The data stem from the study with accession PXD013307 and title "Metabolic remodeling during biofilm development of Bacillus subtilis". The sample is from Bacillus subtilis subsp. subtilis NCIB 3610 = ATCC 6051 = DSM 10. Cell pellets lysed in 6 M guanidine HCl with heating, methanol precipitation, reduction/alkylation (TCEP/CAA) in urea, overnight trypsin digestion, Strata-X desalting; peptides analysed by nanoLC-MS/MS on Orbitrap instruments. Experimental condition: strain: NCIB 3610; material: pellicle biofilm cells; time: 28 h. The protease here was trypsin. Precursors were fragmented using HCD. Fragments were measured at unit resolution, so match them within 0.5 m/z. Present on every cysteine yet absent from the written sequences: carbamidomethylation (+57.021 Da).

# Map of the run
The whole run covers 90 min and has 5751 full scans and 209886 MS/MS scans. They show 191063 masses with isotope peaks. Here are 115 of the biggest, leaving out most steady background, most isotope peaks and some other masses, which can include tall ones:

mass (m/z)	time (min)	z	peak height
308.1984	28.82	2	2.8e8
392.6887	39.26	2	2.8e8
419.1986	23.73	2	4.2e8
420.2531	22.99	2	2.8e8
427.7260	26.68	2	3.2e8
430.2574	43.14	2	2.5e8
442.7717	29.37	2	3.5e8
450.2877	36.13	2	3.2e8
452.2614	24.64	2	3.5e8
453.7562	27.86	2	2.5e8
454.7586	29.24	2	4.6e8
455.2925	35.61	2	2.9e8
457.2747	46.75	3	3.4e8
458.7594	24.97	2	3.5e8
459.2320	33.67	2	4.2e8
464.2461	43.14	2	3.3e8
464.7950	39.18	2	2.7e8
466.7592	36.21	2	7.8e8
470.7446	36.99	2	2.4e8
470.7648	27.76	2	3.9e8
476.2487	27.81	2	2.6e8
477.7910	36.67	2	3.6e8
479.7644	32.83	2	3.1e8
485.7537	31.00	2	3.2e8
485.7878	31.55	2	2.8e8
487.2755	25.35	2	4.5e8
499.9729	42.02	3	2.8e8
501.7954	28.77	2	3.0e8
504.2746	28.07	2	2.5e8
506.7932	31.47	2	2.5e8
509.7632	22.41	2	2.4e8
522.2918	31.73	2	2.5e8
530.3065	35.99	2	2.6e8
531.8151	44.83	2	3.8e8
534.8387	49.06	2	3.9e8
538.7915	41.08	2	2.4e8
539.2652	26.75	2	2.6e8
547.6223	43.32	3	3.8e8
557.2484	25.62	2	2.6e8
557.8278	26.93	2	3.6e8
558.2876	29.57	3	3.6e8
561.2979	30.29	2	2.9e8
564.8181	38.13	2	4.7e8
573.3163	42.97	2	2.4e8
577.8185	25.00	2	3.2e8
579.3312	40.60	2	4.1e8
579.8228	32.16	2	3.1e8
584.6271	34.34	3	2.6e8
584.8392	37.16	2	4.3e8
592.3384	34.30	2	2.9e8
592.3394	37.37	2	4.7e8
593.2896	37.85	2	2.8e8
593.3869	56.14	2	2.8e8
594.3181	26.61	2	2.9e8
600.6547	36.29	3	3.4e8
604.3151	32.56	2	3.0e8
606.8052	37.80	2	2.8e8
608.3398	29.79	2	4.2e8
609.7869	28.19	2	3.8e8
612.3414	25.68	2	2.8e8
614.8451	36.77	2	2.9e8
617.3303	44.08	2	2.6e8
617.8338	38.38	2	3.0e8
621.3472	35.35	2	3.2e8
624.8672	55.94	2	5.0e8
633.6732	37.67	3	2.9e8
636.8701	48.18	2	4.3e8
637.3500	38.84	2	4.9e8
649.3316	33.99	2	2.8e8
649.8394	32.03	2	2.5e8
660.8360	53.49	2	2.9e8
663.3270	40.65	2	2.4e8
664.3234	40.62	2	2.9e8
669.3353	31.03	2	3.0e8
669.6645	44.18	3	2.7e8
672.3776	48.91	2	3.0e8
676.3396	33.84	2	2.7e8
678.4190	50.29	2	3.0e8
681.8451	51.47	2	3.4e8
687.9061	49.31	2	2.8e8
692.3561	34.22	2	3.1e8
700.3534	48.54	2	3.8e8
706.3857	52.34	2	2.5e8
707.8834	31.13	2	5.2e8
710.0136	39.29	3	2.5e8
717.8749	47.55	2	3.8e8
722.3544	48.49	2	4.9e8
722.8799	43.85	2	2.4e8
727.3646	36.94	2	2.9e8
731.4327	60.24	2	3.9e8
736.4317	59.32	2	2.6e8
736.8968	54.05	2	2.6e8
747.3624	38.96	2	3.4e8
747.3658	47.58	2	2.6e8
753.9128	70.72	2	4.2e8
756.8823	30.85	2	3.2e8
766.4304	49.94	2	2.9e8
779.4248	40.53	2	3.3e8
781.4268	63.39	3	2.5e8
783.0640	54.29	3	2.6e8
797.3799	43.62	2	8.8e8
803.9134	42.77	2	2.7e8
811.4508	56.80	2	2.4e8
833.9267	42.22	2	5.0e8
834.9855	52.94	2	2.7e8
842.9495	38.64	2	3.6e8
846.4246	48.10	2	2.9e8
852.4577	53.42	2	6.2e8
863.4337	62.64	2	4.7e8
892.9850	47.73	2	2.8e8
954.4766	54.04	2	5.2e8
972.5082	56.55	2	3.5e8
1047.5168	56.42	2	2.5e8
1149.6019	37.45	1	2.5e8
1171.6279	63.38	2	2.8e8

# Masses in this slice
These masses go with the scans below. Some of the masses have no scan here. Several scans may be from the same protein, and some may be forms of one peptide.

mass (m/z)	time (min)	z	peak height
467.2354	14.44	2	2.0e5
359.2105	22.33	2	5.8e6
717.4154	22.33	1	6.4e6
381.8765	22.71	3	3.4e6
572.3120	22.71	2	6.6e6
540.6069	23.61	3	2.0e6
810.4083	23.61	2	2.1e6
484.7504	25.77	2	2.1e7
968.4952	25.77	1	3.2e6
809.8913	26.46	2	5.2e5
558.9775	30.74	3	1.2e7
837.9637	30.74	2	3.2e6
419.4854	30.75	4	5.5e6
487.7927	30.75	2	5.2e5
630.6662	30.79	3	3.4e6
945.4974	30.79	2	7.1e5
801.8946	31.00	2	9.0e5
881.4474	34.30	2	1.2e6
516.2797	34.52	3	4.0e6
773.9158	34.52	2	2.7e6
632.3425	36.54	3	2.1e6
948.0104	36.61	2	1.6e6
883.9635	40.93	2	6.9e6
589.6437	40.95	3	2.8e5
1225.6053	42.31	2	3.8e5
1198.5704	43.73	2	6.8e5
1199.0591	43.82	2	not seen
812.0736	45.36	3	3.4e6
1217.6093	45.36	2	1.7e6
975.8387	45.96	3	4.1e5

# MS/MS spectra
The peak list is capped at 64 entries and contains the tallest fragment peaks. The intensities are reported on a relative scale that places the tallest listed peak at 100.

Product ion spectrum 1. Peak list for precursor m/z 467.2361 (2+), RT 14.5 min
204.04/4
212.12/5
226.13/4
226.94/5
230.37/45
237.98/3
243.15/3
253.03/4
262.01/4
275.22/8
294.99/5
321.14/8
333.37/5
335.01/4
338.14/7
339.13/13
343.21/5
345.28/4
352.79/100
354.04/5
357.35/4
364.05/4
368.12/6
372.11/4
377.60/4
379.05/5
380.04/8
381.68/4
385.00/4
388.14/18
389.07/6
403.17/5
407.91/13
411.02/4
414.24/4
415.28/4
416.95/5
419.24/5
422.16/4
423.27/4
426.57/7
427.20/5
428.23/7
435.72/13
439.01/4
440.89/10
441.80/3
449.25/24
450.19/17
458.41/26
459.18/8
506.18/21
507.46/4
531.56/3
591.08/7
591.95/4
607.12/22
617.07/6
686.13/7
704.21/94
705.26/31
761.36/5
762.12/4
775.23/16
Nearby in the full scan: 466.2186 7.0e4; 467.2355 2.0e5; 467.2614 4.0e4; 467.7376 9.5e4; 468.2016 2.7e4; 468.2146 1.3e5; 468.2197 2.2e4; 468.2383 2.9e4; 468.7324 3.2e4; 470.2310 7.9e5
Call: SAAPTSGSAGK (secure)
Ion assignments:
m/z 204.04: y2
m/z 212.12: b3-H2O
m/z 230.37: b3
m/z 275.22: y3
m/z 352.79: y8++
m/z 388.14: y9++
m/z 419.24: y5
m/z 428.23: b5
m/z 458.41: prec-H2O++
m/z 506.18: y6
m/z 607.12: y7
m/z 704.21: y8
m/z 705.26: y8 13C
m/z 775.23: y9

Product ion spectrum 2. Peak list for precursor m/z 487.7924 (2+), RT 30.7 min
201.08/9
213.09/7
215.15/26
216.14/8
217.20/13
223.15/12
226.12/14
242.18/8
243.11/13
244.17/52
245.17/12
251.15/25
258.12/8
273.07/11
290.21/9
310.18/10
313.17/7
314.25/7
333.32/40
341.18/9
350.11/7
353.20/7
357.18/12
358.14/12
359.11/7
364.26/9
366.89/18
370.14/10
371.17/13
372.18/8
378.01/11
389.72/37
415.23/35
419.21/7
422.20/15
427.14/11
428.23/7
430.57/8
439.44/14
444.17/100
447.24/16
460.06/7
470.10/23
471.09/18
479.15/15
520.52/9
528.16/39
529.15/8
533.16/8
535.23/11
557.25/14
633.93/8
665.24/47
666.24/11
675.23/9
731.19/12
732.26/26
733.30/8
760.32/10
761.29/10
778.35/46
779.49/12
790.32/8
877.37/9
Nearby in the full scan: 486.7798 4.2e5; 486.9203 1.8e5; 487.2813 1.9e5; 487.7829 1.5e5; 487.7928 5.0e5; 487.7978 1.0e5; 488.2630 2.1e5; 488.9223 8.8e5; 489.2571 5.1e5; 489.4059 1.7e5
Call: PVIHIGNPK (secure)
Ion assignments:
m/z 226.12: y2-H2O
m/z 244.17: y2
m/z 310.18: b3
m/z 333.32: y6++
m/z 341.18: y3-NH3
m/z 358.14: y3
m/z 389.72: y7++
m/z 415.23: y4
m/z 419.21: a4
m/z 439.44: y8++
m/z 447.24: b4
m/z 528.16: y5
m/z 529.15: y5 13C
m/z 665.24: y6
m/z 666.24: y6 13C
m/z 731.19: b7
m/z 778.35: y7
m/z 779.49: y7 13C
m/z 877.37: y8

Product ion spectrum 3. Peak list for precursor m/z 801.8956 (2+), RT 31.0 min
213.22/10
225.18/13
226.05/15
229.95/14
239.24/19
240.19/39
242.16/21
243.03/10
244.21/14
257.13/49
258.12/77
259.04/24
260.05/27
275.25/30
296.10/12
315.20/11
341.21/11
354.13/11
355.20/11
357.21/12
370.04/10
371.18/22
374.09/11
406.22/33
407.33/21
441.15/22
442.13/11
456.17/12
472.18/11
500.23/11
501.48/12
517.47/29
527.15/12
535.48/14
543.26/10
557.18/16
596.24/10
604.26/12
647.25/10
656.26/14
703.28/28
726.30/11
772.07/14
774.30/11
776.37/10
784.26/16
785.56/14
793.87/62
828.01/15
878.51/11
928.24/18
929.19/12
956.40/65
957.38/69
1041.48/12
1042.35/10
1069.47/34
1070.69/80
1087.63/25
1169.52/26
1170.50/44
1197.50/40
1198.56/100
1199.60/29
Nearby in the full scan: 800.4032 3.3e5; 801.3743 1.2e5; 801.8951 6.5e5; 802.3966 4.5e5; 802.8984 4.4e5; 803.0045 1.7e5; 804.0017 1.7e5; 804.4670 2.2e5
Call: [-17.0265]-QIESERTELQMQK (secure)
Ion assignments:
m/z 225.18: b2
m/z 257.13: y2-H2O
m/z 258.12: y2-NH3
m/z 275.25: y2
m/z 354.13: b3
m/z 406.22: y3
m/z 441.15: b4
m/z 517.47: y8++
m/z 647.25: y5
m/z 726.30: b6
m/z 776.37: y6
m/z 793.87: prec-NH3++
m/z 956.40: b8
m/z 1041.48: a9
m/z 1069.47: b9
m/z 1169.52: a10
m/z 1197.50: b10

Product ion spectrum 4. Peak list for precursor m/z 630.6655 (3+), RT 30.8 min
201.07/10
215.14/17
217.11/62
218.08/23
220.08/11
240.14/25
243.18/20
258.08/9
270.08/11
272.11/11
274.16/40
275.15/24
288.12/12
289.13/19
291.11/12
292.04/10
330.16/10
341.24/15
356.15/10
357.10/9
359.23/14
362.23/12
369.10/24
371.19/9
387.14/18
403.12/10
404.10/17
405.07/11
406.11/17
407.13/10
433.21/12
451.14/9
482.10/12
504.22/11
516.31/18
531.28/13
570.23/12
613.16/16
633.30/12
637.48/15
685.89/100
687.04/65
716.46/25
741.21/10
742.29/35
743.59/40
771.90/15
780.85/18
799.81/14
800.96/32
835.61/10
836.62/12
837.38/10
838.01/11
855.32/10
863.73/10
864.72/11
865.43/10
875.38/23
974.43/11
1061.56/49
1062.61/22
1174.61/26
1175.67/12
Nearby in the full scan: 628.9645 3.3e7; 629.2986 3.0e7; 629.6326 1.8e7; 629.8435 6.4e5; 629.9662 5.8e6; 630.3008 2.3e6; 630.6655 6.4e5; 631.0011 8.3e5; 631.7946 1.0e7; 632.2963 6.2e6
Call: SEIEGTVISVNQEAASKK (secure)
Ion assignments:
m/z 217.11: b2
m/z 330.16: b3
m/z 362.23: y3
m/z 433.21: y4
m/z 504.22: y5
m/z 516.31: b5
m/z 531.28: y10++
m/z 633.30: y6
m/z 637.48: y12++
m/z 716.46: y14++ or b7
m/z 780.85: y15++
m/z 875.38: y8
m/z 974.43: y9
m/z 1061.56: y10
m/z 1062.61: y10 13C
m/z 1174.61: y11
m/z 1175.67: y11 13C

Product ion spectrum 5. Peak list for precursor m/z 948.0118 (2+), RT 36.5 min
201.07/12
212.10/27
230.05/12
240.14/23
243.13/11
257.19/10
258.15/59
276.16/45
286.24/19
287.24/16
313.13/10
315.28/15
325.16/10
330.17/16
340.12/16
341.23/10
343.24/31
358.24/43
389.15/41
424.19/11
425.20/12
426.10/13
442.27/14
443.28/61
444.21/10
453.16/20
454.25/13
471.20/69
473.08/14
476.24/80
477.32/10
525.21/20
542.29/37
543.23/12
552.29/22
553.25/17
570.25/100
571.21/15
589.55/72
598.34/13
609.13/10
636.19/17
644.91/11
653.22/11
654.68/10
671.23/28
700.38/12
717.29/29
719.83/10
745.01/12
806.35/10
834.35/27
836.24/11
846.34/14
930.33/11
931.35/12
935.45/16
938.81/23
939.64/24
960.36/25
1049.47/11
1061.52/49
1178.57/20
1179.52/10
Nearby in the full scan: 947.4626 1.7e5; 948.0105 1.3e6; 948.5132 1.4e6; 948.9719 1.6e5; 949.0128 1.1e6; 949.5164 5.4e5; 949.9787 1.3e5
Call: KGTALVTYTNEQLSLEK (secure)
Ion assignments:
m/z 276.16: y2
m/z 330.17: a4
m/z 340.12: b4-H2O
m/z 358.24: b4
m/z 389.15: y3
m/z 453.16: b5-H2O
m/z 471.20: b5
m/z 476.24: y4
m/z 477.32: y4 13C
m/z 542.29: a6
m/z 552.29: b6-H2O
m/z 570.25: b6
m/z 571.21: b6 13C
m/z 671.23: b7
m/z 717.29: y6
m/z 806.35: a8
m/z 834.35: b8
m/z 846.34: y7
m/z 935.45: b9
m/z 938.81: prec-H2O++
m/z 960.36: y8
m/z 1049.47: b10
m/z 1061.52: y9
m/z 1178.57: b11
m/z 1179.52: b11 13C

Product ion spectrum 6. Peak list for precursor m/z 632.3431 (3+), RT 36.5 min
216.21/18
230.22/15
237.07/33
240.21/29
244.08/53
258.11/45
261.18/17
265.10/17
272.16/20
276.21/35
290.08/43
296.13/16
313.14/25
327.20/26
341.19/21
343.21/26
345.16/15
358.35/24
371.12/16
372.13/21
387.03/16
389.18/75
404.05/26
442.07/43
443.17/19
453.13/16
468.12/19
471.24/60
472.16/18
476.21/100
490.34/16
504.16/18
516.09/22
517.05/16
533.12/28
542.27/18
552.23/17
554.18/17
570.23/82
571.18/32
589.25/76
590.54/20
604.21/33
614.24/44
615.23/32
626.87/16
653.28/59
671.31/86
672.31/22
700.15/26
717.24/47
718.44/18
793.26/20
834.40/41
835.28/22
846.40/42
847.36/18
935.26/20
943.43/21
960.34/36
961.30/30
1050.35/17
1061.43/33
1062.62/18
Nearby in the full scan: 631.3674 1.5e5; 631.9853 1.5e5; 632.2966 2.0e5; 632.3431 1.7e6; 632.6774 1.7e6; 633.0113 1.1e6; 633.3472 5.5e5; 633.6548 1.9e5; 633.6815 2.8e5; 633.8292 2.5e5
Same neutral mass as scan 5, in a different charge state and at about the same time. Recurring here: scan 5's b8, y2, y3, y4, y6, y7, y8 and y9.
Call: KGTALVTYTNEQLSLEK (secure)
Ion assignments:
m/z 276.21: y2
m/z 371.12: y3-H2O
m/z 372.13: y3-NH3
m/z 389.18: y3
m/z 453.13: b5-H2O
m/z 468.12: b9++
m/z 471.24: b5
m/z 472.16: b5 13C
m/z 476.21: y4
m/z 542.27: a6
m/z 552.23: b6-H2O
m/z 570.23: b6
m/z 571.18: b6 13C
m/z 589.25: y5
m/z 671.31: b7
m/z 672.31: b7 13C
m/z 717.24: y6
m/z 718.44: y6 13C
m/z 834.40: b8
m/z 835.28: b8 13C
m/z 846.40: y7
m/z 847.36: y7 13C
m/z 943.43: y8-NH3
m/z 960.34: y8
m/z 1061.43: y9
m/z 1062.62: y9 13C

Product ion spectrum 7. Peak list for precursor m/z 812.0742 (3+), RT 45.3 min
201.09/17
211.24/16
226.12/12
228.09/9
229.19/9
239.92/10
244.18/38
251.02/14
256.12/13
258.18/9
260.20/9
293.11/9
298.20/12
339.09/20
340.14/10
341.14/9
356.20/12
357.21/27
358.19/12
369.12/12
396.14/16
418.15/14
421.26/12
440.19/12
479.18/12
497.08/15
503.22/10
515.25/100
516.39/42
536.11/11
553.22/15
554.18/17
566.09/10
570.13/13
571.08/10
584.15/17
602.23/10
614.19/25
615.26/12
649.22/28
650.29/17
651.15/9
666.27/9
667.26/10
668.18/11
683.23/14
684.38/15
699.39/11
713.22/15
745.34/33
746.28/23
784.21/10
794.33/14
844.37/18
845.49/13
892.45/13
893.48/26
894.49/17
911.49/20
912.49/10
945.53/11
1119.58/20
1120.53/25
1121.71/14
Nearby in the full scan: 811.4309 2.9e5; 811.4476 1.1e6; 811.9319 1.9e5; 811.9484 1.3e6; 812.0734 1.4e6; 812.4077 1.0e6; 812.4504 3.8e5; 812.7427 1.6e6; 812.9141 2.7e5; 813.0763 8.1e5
Call: EVQTGSVEENEISSTVMVPGTLK (secure)
Ion assignments:
m/z 201.09: a2
m/z 229.19: b2
m/z 258.18: y5++ or b5++
m/z 260.20: y2
m/z 339.09: b3-H2O
m/z 357.21: b3
m/z 418.15: y4
m/z 440.19: b4-H2O
m/z 515.25: y5 or b5
m/z 584.15: b6-H2O
m/z 602.23: b6
m/z 614.19: y6
m/z 615.26: y6 13C
m/z 683.23: b7-H2O
m/z 745.34: y7
m/z 844.37: y8
m/z 945.53: y9
m/z 1119.58: y11

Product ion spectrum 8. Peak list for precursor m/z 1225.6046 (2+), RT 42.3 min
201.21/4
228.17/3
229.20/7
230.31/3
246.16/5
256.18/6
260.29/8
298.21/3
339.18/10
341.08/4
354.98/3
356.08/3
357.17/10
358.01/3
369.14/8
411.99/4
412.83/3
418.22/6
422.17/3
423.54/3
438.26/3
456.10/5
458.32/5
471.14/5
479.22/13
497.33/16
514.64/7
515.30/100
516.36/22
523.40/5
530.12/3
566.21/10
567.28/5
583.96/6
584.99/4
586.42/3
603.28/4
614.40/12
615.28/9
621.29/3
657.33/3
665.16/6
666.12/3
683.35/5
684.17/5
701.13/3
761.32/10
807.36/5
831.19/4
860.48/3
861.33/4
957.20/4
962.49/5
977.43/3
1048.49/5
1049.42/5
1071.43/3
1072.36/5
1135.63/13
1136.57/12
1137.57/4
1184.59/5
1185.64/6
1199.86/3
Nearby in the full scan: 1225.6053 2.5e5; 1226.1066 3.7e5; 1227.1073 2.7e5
Compared with scan 7, this peptide measures about 15.99 Da heavier. The peaks in common include that scan's b2, b3, y2, y4 and y6. Moved by the same mass: that scan's y7 to 761.32, y8 to 860.48, y11 to 1135.63.
Call: EVQTGSVEENEISSTVM[+15.9949]VPGTLK (secure)
Ion assignments:
m/z 201.21: a2
m/z 229.20: b2
m/z 260.29: y2
m/z 339.18: b3-H2O
m/z 357.17: b3
m/z 358.01: b3 13C
m/z 418.22: y4
m/z 458.32: b4
m/z 497.33: y5-H2O or b5-H2O
m/z 515.30: y5 or b5
m/z 614.40: y6
m/z 683.35: b7-H2O
m/z 761.32: y7
m/z 860.48: y8
m/z 1048.49: y10
m/z 1135.63: y11
m/z 1136.57: y11 13C
m/z 1184.59: b11-H2O

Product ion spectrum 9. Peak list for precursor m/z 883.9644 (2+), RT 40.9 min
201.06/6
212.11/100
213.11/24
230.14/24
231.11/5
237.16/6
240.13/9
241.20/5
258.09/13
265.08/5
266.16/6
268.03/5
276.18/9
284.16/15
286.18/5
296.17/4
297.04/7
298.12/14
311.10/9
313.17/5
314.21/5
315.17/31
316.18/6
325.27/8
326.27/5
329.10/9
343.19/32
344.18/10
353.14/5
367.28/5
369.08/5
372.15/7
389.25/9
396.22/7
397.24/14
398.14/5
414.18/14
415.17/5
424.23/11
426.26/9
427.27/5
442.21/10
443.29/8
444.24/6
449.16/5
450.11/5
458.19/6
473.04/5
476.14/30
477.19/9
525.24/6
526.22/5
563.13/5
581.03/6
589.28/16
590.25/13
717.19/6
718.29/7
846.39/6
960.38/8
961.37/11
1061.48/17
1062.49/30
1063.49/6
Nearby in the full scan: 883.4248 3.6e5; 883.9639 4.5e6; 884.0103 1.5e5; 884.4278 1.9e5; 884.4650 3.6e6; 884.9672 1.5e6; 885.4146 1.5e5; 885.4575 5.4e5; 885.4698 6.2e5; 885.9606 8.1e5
Compared with scan 6, this peptide measures about 128.09 Da lighter. Recurring here: that scan's y2, y3, y4, y5, y7, y8 and y9. Shifted by that mass: that scan's b5 to 343.19 (b4 here), b6 to 442.21 (b5 here).
Call: GTALVTYTNEQLSLEK (secure)
Ion assignments:
m/z 212.11: b3-H2O
m/z 230.14: b3
m/z 258.09: y2-H2O
m/z 276.18: y2
m/z 315.17: a4
m/z 325.27: b4-H2O
m/z 343.19: b4
m/z 372.15: y3-NH3
m/z 389.25: y3
m/z 414.18: a5
m/z 424.23: b5-H2O
m/z 442.21: b5
m/z 458.19: y4-H2O
m/z 476.14: y4
m/z 477.19: y4 13C
m/z 525.24: b6-H2O
m/z 589.28: y5
m/z 846.39: y7
m/z 960.38: y8
m/z 1061.48: y9

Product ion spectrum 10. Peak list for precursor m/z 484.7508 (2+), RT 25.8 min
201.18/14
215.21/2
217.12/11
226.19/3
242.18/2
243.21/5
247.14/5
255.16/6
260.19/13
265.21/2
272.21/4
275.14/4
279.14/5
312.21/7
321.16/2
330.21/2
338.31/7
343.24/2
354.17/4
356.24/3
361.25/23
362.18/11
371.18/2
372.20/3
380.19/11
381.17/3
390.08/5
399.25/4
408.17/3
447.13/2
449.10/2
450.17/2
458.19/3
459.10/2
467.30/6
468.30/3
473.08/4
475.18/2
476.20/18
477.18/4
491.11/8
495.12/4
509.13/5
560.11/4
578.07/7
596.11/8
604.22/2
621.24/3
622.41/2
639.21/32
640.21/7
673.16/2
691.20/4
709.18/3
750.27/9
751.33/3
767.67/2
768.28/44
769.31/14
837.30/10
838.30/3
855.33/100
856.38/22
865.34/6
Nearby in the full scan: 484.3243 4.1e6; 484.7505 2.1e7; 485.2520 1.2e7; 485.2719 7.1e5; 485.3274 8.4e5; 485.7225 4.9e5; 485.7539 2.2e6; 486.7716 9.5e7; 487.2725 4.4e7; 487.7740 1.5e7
Call: LSEYDTLK (secure)
Ion assignments:
m/z 201.18: b2
m/z 242.18: y2-H2O
m/z 243.21: y2-NH3
m/z 260.19: y2
m/z 312.21: b3-H2O
m/z 330.21: b3
m/z 343.24: y3-H2O
m/z 361.25: y3
m/z 458.19: y4-H2O
m/z 475.18: b4-H2O
m/z 476.20: y4
m/z 477.18: y4 13C
m/z 621.24: y5-H2O
m/z 639.21: y5
m/z 640.21: y5 13C
m/z 691.20: b6-H2O
m/z 709.18: b6
m/z 750.27: y6-H2O
m/z 768.28: y6
m/z 769.31: y6 13C
m/z 837.30: y7-H2O
m/z 855.33: y7
m/z 856.38: y7 13C

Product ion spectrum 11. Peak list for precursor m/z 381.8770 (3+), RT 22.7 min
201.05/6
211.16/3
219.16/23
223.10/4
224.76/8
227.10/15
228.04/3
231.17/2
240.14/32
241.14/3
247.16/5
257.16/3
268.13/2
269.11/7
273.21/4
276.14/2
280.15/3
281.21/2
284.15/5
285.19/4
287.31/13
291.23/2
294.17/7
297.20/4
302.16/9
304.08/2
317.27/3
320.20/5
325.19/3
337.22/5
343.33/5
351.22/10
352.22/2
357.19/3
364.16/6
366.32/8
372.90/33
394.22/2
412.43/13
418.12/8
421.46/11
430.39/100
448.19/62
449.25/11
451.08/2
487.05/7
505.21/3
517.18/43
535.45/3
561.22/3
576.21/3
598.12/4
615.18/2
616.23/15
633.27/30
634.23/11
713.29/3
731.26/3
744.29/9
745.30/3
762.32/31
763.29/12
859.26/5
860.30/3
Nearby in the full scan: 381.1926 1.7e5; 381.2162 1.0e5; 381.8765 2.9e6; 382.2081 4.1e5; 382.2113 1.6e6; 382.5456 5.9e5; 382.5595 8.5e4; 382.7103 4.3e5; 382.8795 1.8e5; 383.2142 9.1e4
Call: GNLPEGKPGFK (secure)
Ion assignments:
m/z 224.76: y4++
m/z 257.16: a3
m/z 287.31: y8+++
m/z 294.17: y2
m/z 317.27: y6++
m/z 351.22: y3
m/z 352.22: y3 13C
m/z 364.16: b4-H2O
m/z 372.90: y7-H2O++
m/z 430.39: y8++
m/z 448.19: y4
m/z 449.25: y4 13C
m/z 576.21: y5
m/z 633.27: y6
m/z 634.23: y6 13C
m/z 762.32: y7
m/z 763.29: y7 13C

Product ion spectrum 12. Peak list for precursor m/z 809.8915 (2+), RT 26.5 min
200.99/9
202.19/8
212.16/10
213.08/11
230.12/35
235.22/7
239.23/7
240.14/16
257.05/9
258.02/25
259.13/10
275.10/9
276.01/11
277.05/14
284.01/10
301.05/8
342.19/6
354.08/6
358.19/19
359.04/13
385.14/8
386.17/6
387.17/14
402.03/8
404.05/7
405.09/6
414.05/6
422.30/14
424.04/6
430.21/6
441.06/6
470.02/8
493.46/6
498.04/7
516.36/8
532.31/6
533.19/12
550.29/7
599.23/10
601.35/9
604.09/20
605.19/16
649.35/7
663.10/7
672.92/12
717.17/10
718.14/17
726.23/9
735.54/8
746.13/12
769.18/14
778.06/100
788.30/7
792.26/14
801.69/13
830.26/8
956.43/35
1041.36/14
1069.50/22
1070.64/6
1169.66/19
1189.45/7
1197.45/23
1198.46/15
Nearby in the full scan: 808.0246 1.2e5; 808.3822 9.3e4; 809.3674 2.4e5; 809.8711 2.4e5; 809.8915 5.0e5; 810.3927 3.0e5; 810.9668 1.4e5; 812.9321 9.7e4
Compared with scan 3, the neutral mass is about 15.99 Da heavier. Recurring here: that scan's b3, b4, b6, b8, b9, b10 and y2. Shifted by that mass: scan 3's y3 to 422.30, y6 to 792.26.
Call: [-17.0265]-QIESERTELQM[+15.9949]QK (secure)
Ion assignments:
m/z 257.05: y2-H2O
m/z 275.10: y2
m/z 354.08: b3
m/z 404.05: y3-H2O
m/z 422.30: y3
m/z 424.04: b4-NH3
m/z 441.06: b4
m/z 532.31: y4-H2O
m/z 533.19: y4-NH3
m/z 550.29: y4
m/z 672.92: b11++
m/z 726.23: b6
m/z 792.26: y6
m/z 801.69: prec-NH3++
m/z 956.43: b8
m/z 1069.50: b9
m/z 1070.64: b9 13C
m/z 1197.45: b10
m/z 1198.46: b10 13C

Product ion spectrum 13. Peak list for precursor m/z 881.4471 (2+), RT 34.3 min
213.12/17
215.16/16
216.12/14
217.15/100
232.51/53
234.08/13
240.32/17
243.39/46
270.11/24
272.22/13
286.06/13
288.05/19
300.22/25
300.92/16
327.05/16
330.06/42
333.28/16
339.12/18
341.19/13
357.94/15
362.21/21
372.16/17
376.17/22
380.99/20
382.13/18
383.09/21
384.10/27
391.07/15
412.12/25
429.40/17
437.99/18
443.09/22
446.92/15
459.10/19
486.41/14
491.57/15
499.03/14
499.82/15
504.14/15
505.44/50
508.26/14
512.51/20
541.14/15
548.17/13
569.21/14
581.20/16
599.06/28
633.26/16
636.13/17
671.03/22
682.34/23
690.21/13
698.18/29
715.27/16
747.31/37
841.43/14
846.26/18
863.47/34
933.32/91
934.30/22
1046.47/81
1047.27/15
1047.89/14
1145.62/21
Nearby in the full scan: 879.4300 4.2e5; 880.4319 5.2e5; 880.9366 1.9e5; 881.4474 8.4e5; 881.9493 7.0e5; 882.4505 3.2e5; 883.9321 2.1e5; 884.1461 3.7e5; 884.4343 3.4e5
Against scan 4, the neutral mass is about 128.10 Da lighter. Recurring here: scan 4's b2 and b3. Moved by the same mass: that scan's y3 to 234.08 (y2 here), y5 to 376.17 (y4 here), y6 to 505.44 (y5 here), y8 to 747.31 (y7 here), y9 to 846.26 (y8 here).
Call: SEIEGTVISVNQEAASK (secure)
Ion assignments:
m/z 217.15: b2
m/z 234.08: y2
m/z 288.05: y3-NH3
m/z 330.06: b3
m/z 376.17: y4
m/z 459.10: b4
m/z 505.44: y5
m/z 633.26: y6
m/z 698.18: b7-H2O
m/z 747.31: y7
m/z 846.26: y8
m/z 933.32: y9
m/z 934.30: y9 13C
m/z 1046.47: y10
m/z 1145.62: y11

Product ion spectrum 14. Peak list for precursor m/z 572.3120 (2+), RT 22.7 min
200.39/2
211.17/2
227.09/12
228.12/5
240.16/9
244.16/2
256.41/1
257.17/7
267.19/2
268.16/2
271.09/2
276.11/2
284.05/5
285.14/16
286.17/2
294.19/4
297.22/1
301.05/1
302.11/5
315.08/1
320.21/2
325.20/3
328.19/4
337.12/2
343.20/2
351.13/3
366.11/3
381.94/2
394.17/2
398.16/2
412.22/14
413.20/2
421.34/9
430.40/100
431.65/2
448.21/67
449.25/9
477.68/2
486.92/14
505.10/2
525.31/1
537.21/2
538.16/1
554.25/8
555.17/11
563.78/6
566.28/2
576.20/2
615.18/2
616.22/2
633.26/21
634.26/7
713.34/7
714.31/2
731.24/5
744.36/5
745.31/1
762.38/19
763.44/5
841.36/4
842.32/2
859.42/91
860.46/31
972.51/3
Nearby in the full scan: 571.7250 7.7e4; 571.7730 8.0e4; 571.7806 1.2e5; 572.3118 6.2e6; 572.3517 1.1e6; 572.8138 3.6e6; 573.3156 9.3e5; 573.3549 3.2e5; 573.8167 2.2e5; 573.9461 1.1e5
The same neutral mass as scan 11, in a different charge state and at about the same time. Shared peaks include scan 11's y2, y3, y4, y5, y6, y7 and y8++.
Call: GNLPEGKPGFK (secure)
Ion assignments:
m/z 257.17: a3
m/z 268.16: b3-NH3
m/z 285.14: b3
m/z 294.19: y2
m/z 351.13: y3
m/z 421.34: y8-H2O++
m/z 430.40: y8++
m/z 448.21: y4
m/z 449.25: y4 13C
m/z 486.92: y9++
m/z 576.20: y5
m/z 633.26: y6
m/z 634.26: y6 13C
m/z 744.36: y7-H2O
m/z 762.38: y7
m/z 763.44: y7 13C
m/z 841.36: y8-H2O
m/z 842.32: y8-H2O 13C
m/z 859.42: y8
m/z 860.46: y8 13C
m/z 972.51: y9

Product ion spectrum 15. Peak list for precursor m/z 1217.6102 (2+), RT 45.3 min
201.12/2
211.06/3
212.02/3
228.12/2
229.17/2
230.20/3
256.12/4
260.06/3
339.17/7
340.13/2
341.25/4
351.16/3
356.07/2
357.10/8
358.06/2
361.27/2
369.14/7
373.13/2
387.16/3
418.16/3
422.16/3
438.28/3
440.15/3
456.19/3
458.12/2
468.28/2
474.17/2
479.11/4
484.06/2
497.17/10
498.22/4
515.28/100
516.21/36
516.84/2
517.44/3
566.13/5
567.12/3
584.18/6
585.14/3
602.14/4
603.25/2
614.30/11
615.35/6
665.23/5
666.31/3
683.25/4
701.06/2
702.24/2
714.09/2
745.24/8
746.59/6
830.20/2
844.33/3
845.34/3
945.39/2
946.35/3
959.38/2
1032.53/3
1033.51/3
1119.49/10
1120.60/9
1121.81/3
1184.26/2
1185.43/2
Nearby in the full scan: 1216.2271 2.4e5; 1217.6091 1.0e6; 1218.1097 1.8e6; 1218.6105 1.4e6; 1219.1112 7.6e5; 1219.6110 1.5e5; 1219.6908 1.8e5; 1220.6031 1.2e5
The same neutral mass as scan 7, at another charge and at about the same time. Shared peaks include scan 7's b3, b6, y2, y4, y6, y8, y9 and y11.
Call: EVQTGSVEENEISSTVMVPGTLK (secure)
Ion assignments:
m/z 201.12: a2
m/z 211.06: b2-H2O
m/z 229.17: b2
m/z 260.06: y2
m/z 339.17: b3-H2O
m/z 357.10: b3
m/z 358.06: b3 13C
m/z 361.27: y3
m/z 418.16: y4
m/z 440.15: b4-H2O
m/z 458.12: b4
m/z 497.17: b5-H2O
m/z 515.28: y5
m/z 516.21: y5 13C
m/z 584.18: b6-H2O
m/z 602.14: b6
m/z 603.25: b6 13C
m/z 614.30: y6
m/z 615.35: y6 13C
m/z 683.25: b7-H2O
m/z 844.33: y8
m/z 945.39: y9
m/z 959.38: b9
m/z 1032.53: y10
m/z 1119.49: y11
m/z 1185.43: b11-NH3

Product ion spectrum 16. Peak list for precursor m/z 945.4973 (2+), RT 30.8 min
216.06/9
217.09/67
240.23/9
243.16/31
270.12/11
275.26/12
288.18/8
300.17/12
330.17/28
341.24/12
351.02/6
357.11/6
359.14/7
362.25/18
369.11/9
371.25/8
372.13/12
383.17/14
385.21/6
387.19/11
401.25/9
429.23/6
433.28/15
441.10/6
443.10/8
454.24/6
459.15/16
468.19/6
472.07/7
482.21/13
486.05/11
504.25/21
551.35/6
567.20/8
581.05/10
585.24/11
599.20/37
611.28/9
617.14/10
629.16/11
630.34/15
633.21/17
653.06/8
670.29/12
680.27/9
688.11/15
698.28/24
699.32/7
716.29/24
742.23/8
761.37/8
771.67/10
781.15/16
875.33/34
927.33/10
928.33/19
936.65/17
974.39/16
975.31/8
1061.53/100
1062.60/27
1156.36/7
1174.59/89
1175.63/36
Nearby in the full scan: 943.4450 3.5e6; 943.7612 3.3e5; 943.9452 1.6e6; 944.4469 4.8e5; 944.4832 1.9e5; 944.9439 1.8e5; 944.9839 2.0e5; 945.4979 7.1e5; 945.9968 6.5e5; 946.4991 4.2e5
The same neutral mass as scan 4, in a different charge state and at about the same time. The peaks in common include scan 4's y4, y5, y6, y8, y9, y10, y11 and y15++.
Call: SEIEGTVISVNQEAASKK (secure)
Ion assignments:
m/z 217.09: b2
m/z 275.26: y2
m/z 330.17: b3
m/z 362.25: y3
m/z 433.28: y4
m/z 441.10: b4-H2O
m/z 459.15: b4
m/z 504.25: y5
m/z 599.20: b6-H2O
m/z 617.14: b6
m/z 633.21: y6
m/z 688.11: y13++ or a7
m/z 698.28: b7-H2O
m/z 699.32: b7-H2O 13C
m/z 716.29: b7
m/z 761.37: y7
m/z 781.15: y15++
m/z 875.33: y8
m/z 936.65: prec-H2O++
m/z 974.39: y9
m/z 975.31: y9 13C
m/z 1061.53: y10
m/z 1062.60: y10 13C
m/z 1174.59: y11
m/z 1175.63: y11 13C

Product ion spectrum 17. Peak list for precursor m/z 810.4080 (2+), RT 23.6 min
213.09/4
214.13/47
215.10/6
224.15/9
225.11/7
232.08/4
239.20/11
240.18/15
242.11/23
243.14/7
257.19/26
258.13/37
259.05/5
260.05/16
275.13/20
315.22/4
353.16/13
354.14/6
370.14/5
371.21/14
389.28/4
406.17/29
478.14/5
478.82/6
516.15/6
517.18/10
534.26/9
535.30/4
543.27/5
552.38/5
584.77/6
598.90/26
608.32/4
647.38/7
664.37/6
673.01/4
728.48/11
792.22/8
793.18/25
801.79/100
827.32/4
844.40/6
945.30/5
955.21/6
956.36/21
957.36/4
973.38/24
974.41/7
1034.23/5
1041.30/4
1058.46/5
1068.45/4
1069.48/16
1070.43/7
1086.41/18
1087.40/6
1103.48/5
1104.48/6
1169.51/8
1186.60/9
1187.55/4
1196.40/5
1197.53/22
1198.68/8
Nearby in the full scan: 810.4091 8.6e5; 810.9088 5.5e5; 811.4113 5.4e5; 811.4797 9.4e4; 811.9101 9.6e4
Against scan 3, the neutral mass is about 17.02 Da heavier. Recurring here: scan 3's y2, y3 and y5. Shifted by that mass: that scan's b2 to 242.11, b3 to 371.21, b8 to 973.38, b9 to 1086.41.
Call: QIESERTELQMQK (secure)
Ion assignments:
m/z 214.13: a2
m/z 224.15: b2-H2O
m/z 242.11: b2
m/z 257.19: y2-H2O
m/z 258.13: y2-NH3
m/z 275.13: y2
m/z 353.16: b3-H2O
m/z 371.21: b3
m/z 406.17: y3
m/z 516.15: y4-H2O
m/z 517.18: y4-NH3 or y8++
m/z 534.26: y4
m/z 535.30: y4 13C
m/z 647.38: y5
m/z 801.79: prec-H2O++
m/z 827.32: b7-NH3
m/z 844.40: b7
m/z 956.36: b8-NH3
m/z 957.36: b8-NH3 13C
m/z 973.38: b8
m/z 974.41: b8 13C
m/z 1068.45: b9-H2O
m/z 1069.48: b9-NH3
m/z 1070.43: b9-NH3 13C
m/z 1086.41: b9
m/z 1087.40: b9 13C
m/z 1186.60: a10
m/z 1197.53: b10-NH3
m/z 1198.68: b10-NH3 13C

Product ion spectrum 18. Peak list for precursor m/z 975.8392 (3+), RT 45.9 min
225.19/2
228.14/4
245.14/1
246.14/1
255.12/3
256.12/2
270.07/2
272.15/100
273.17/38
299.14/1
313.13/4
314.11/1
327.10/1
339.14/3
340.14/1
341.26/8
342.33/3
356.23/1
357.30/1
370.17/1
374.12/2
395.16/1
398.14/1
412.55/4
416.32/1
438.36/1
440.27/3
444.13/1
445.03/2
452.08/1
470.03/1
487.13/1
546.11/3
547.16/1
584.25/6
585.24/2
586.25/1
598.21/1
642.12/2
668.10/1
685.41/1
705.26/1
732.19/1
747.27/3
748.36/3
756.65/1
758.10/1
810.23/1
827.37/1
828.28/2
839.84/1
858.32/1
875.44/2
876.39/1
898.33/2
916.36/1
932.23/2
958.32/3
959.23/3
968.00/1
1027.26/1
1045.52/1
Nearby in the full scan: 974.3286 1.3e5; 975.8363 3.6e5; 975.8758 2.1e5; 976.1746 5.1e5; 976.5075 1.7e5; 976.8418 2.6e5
Call: AVGLVPDQQESAAAQGTEQAVQYPLQVK (probable)
Ion assignments:
m/z 313.13: a4
m/z 341.26: b4
m/z 440.27: b5
m/z 584.25: y5
m/z 585.24: y5 13C
m/z 747.27: y6

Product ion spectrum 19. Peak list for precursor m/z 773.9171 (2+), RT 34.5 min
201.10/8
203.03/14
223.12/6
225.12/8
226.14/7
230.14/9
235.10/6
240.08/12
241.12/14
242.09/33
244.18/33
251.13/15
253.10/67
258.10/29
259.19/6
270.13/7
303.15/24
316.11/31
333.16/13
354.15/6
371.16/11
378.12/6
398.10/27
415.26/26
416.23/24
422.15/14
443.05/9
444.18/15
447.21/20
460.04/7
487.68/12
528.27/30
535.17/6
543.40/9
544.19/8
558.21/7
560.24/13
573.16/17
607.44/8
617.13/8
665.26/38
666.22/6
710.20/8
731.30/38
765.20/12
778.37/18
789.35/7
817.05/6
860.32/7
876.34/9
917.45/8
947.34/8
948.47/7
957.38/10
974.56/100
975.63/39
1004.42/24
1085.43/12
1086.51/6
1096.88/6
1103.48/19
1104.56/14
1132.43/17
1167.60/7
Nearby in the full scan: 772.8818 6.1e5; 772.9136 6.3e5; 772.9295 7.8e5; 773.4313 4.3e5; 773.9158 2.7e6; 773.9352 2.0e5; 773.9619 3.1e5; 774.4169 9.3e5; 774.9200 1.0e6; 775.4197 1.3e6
Relative to scan 2, the neutral mass is about 572.25 Da heavier. Shared peaks include scan 2's y2, y4, y5, y6 and y7.
Call: SDIQEPVIHIGNPK (secure)
Ion assignments:
m/z 203.03: b2
m/z 244.18: y2
m/z 316.11: b3
m/z 398.10: y4-NH3
m/z 415.26: y4
m/z 444.18: b4
m/z 487.68: y9++
m/z 528.27: y5
m/z 573.16: b5
m/z 607.44: y11-H2O++
m/z 665.26: y6
m/z 666.22: y6 13C
m/z 765.20: prec-H2O++
m/z 778.37: y7
m/z 860.32: y8-NH3
m/z 974.56: y9
m/z 975.63: y9 13C
m/z 1103.48: y10
m/z 1104.56: y10 13C
m/z 1132.43: b10

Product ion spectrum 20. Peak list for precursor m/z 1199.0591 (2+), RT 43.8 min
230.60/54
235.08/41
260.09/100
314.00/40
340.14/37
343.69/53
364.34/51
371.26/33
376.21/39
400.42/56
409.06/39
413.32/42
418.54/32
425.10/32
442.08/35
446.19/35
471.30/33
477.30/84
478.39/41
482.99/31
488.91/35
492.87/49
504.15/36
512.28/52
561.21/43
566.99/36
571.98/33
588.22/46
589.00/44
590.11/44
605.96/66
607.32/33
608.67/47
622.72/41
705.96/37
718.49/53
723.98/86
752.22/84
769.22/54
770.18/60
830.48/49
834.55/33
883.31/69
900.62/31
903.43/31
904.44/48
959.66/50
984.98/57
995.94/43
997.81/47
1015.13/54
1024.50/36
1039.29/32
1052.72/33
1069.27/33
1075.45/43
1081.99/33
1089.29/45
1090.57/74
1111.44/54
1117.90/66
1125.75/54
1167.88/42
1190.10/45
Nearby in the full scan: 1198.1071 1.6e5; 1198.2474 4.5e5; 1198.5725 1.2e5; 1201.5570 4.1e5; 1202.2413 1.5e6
Call: FSNEQ[+0.9840]YVFYEADKGTLEDIK (uncertain); else FSN[+0.9840]EQYVFYEADKGTLEDIK (outside chance)
Ion assignments for the leading candidate:
m/z 235.08: b2
m/z 260.09: y2
m/z 504.15: y4
m/z 607.32: b5
m/z 718.49: y6
m/z 752.22: b6-H2O
m/z 770.18: b6
m/z 903.43: y8
m/z 1081.99: y18++
m/z 1089.29: y10
m/z 1190.10: prec-H2O++

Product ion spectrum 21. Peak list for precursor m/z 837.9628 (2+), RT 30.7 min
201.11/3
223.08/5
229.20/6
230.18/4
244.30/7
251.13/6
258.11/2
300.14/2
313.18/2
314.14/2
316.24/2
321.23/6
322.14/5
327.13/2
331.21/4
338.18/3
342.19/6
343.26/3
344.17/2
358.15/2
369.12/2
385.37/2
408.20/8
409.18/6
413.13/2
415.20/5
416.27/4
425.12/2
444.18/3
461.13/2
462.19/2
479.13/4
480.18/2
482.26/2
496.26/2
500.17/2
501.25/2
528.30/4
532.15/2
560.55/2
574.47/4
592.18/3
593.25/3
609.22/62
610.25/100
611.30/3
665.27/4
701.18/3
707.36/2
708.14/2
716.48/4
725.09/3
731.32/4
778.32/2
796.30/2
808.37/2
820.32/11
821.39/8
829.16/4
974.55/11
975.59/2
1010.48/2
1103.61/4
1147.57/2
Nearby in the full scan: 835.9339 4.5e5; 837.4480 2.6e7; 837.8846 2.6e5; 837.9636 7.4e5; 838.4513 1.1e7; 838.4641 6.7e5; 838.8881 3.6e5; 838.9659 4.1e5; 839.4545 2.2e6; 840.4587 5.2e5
Compared with scan 19, the neutral mass is about 128.09 Da heavier. The peaks in common include that scan's y4, y5, y6, y9 and y10. Shifted by that mass: scan 19's b2 to 331.21 (b3 here), b3 to 444.18 (b4 here).
Call: KSDIQEPVIHIGNPK (secure)
Ion assignments:
m/z 313.18: b3-H2O
m/z 331.21: b3
m/z 358.15: y3
m/z 415.20: y4
m/z 444.18: b4
m/z 528.30: y5
m/z 665.27: y6
m/z 974.55: y9
m/z 975.59: y9 13C
m/z 1010.48: b9
m/z 1103.61: y10
m/z 1147.57: b10

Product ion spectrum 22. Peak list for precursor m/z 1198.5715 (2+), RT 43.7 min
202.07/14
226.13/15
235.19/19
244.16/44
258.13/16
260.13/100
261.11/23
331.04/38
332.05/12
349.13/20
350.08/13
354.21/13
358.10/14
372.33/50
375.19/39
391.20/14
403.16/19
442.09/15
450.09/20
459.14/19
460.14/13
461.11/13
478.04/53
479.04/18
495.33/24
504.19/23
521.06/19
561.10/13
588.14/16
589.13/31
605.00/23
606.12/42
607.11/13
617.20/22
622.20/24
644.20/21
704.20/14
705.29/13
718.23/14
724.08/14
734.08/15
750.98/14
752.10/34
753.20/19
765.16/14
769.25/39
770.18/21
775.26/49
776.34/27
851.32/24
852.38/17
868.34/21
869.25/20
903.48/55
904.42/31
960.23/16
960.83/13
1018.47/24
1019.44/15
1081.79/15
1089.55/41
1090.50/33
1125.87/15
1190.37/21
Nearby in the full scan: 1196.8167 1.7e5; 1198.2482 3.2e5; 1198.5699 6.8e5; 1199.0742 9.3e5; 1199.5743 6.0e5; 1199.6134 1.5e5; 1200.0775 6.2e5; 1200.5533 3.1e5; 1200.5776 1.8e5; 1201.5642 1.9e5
Call: FSNEQYVFYEADKGTLEDIK (secure)
Ion assignments:
m/z 235.19: b2
m/z 260.13: y2
m/z 331.04: b3-H2O
m/z 349.13: b3
m/z 358.10: y3-NH3
m/z 375.19: y3
m/z 450.09: a4
m/z 461.11: b4-NH3
m/z 478.04: b4
m/z 479.04: b4 13C
m/z 504.19: y4
m/z 588.14: b5-H2O
m/z 589.13: b5-NH3
m/z 606.12: b5
m/z 607.11: b5 13C
m/z 617.20: y5
m/z 718.23: y6
m/z 769.25: b6
m/z 770.18: b6 13C
m/z 775.26: y7
m/z 776.34: y7 13C
m/z 851.32: b7-NH3
m/z 852.38: b7-NH3 13C
m/z 868.34: b7
m/z 903.48: y8
m/z 904.42: y8 13C
m/z 1018.47: y9
m/z 1019.44: y9 13C
m/z 1089.55: y10
m/z 1090.50: y10 13C

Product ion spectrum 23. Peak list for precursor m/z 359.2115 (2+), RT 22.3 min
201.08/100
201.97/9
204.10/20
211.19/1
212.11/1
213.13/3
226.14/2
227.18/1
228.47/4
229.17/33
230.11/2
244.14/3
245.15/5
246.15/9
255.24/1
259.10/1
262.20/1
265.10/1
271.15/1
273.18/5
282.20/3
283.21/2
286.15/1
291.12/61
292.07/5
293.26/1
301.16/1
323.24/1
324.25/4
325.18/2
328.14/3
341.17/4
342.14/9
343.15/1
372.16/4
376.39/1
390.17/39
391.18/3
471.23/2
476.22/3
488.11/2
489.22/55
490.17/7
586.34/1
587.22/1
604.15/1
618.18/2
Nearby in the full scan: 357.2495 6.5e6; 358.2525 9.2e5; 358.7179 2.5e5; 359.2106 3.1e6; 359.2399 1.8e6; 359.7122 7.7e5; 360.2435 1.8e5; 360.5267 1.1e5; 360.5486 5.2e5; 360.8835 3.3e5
Call: DLVVSGK (probable)
Ion assignments:
m/z 201.08: a2
m/z 204.10: y2
m/z 229.17: b2
m/z 245.15: y5++
m/z 273.18: y3-H2O
m/z 291.12: y3
m/z 328.14: b3
m/z 372.16: y4-H2O
m/z 390.17: y4
m/z 391.18: y4 13C
m/z 489.22: y5
m/z 490.17: y5 13C

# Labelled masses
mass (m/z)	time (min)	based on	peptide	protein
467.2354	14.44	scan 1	SAAPTSGSAGK	yknX
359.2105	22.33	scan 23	DLVVSGK	yknX
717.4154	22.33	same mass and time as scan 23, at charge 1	DLVVSGK	yknX
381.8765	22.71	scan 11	GNLPEGKPGFK	yknX
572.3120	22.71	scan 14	GNLPEGKPGFK	yknX
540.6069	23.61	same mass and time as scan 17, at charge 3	QIESERTELQMQK	yknX
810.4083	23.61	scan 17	QIESERTELQMQK	yknX
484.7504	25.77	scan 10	LSEYDTLK	yknX
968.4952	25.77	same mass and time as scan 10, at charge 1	LSEYDTLK	yknX
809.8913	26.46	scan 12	[-17.0265]-QIESERTELQM[+15.9949]QK	yknX
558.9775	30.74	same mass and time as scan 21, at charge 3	KSDIQEPVIHIGNPK	yknX
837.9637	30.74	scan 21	KSDIQEPVIHIGNPK	yknX
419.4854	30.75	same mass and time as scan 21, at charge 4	KSDIQEPVIHIGNPK	yknX
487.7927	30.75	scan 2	PVIHIGNPK	yknX
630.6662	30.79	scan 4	SEIEGTVISVNQEAASKK	yknX
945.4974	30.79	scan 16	SEIEGTVISVNQEAASKK	yknX
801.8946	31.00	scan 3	[-17.0265]-QIESERTELQMQK	yknX
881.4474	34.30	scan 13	SEIEGTVISVNQEAASK	yknX
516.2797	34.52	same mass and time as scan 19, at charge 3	SDIQEPVIHIGNPK	yknX
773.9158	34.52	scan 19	SDIQEPVIHIGNPK	yknX
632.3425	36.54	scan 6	KGTALVTYTNEQLSLEK	yknX
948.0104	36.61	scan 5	KGTALVTYTNEQLSLEK	yknX
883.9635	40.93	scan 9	GTALVTYTNEQLSLEK	yknX
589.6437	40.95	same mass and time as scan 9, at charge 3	GTALVTYTNEQLSLEK	yknX
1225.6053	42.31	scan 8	EVQTGSVEENEISSTVM[+15.9949]VPGTLK	yknX
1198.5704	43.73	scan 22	FSNEQYVFYEADKGTLEDIK	yknX
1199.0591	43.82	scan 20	FSNEQ[+0.9840]YVFYEADKGTLEDIK (only a guess)	yknX, if the peptide is right
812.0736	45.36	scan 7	EVQTGSVEENEISSTVMVPGTLK	yknX
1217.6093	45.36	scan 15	EVQTGSVEENEISSTVMVPGTLK	yknX
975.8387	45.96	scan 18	AVGLVPDQQESAAAQGTEQAVQYPLQVK	yknX

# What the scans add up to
- Scans 1, 2, 3, 4, 5, 6, 7, 8, 9, 10, 11, 12, 13, 14, 15, 16, 17, 18, 19, 21, 22 and 23: 15 peptides of Putative efflux system component YknX (yknX, O31710). These scans cover residues 25-78, 87-103, 146-158, 186-232, 257-284 and 287-297 of its 377 residues. Scan 20 may belong here too.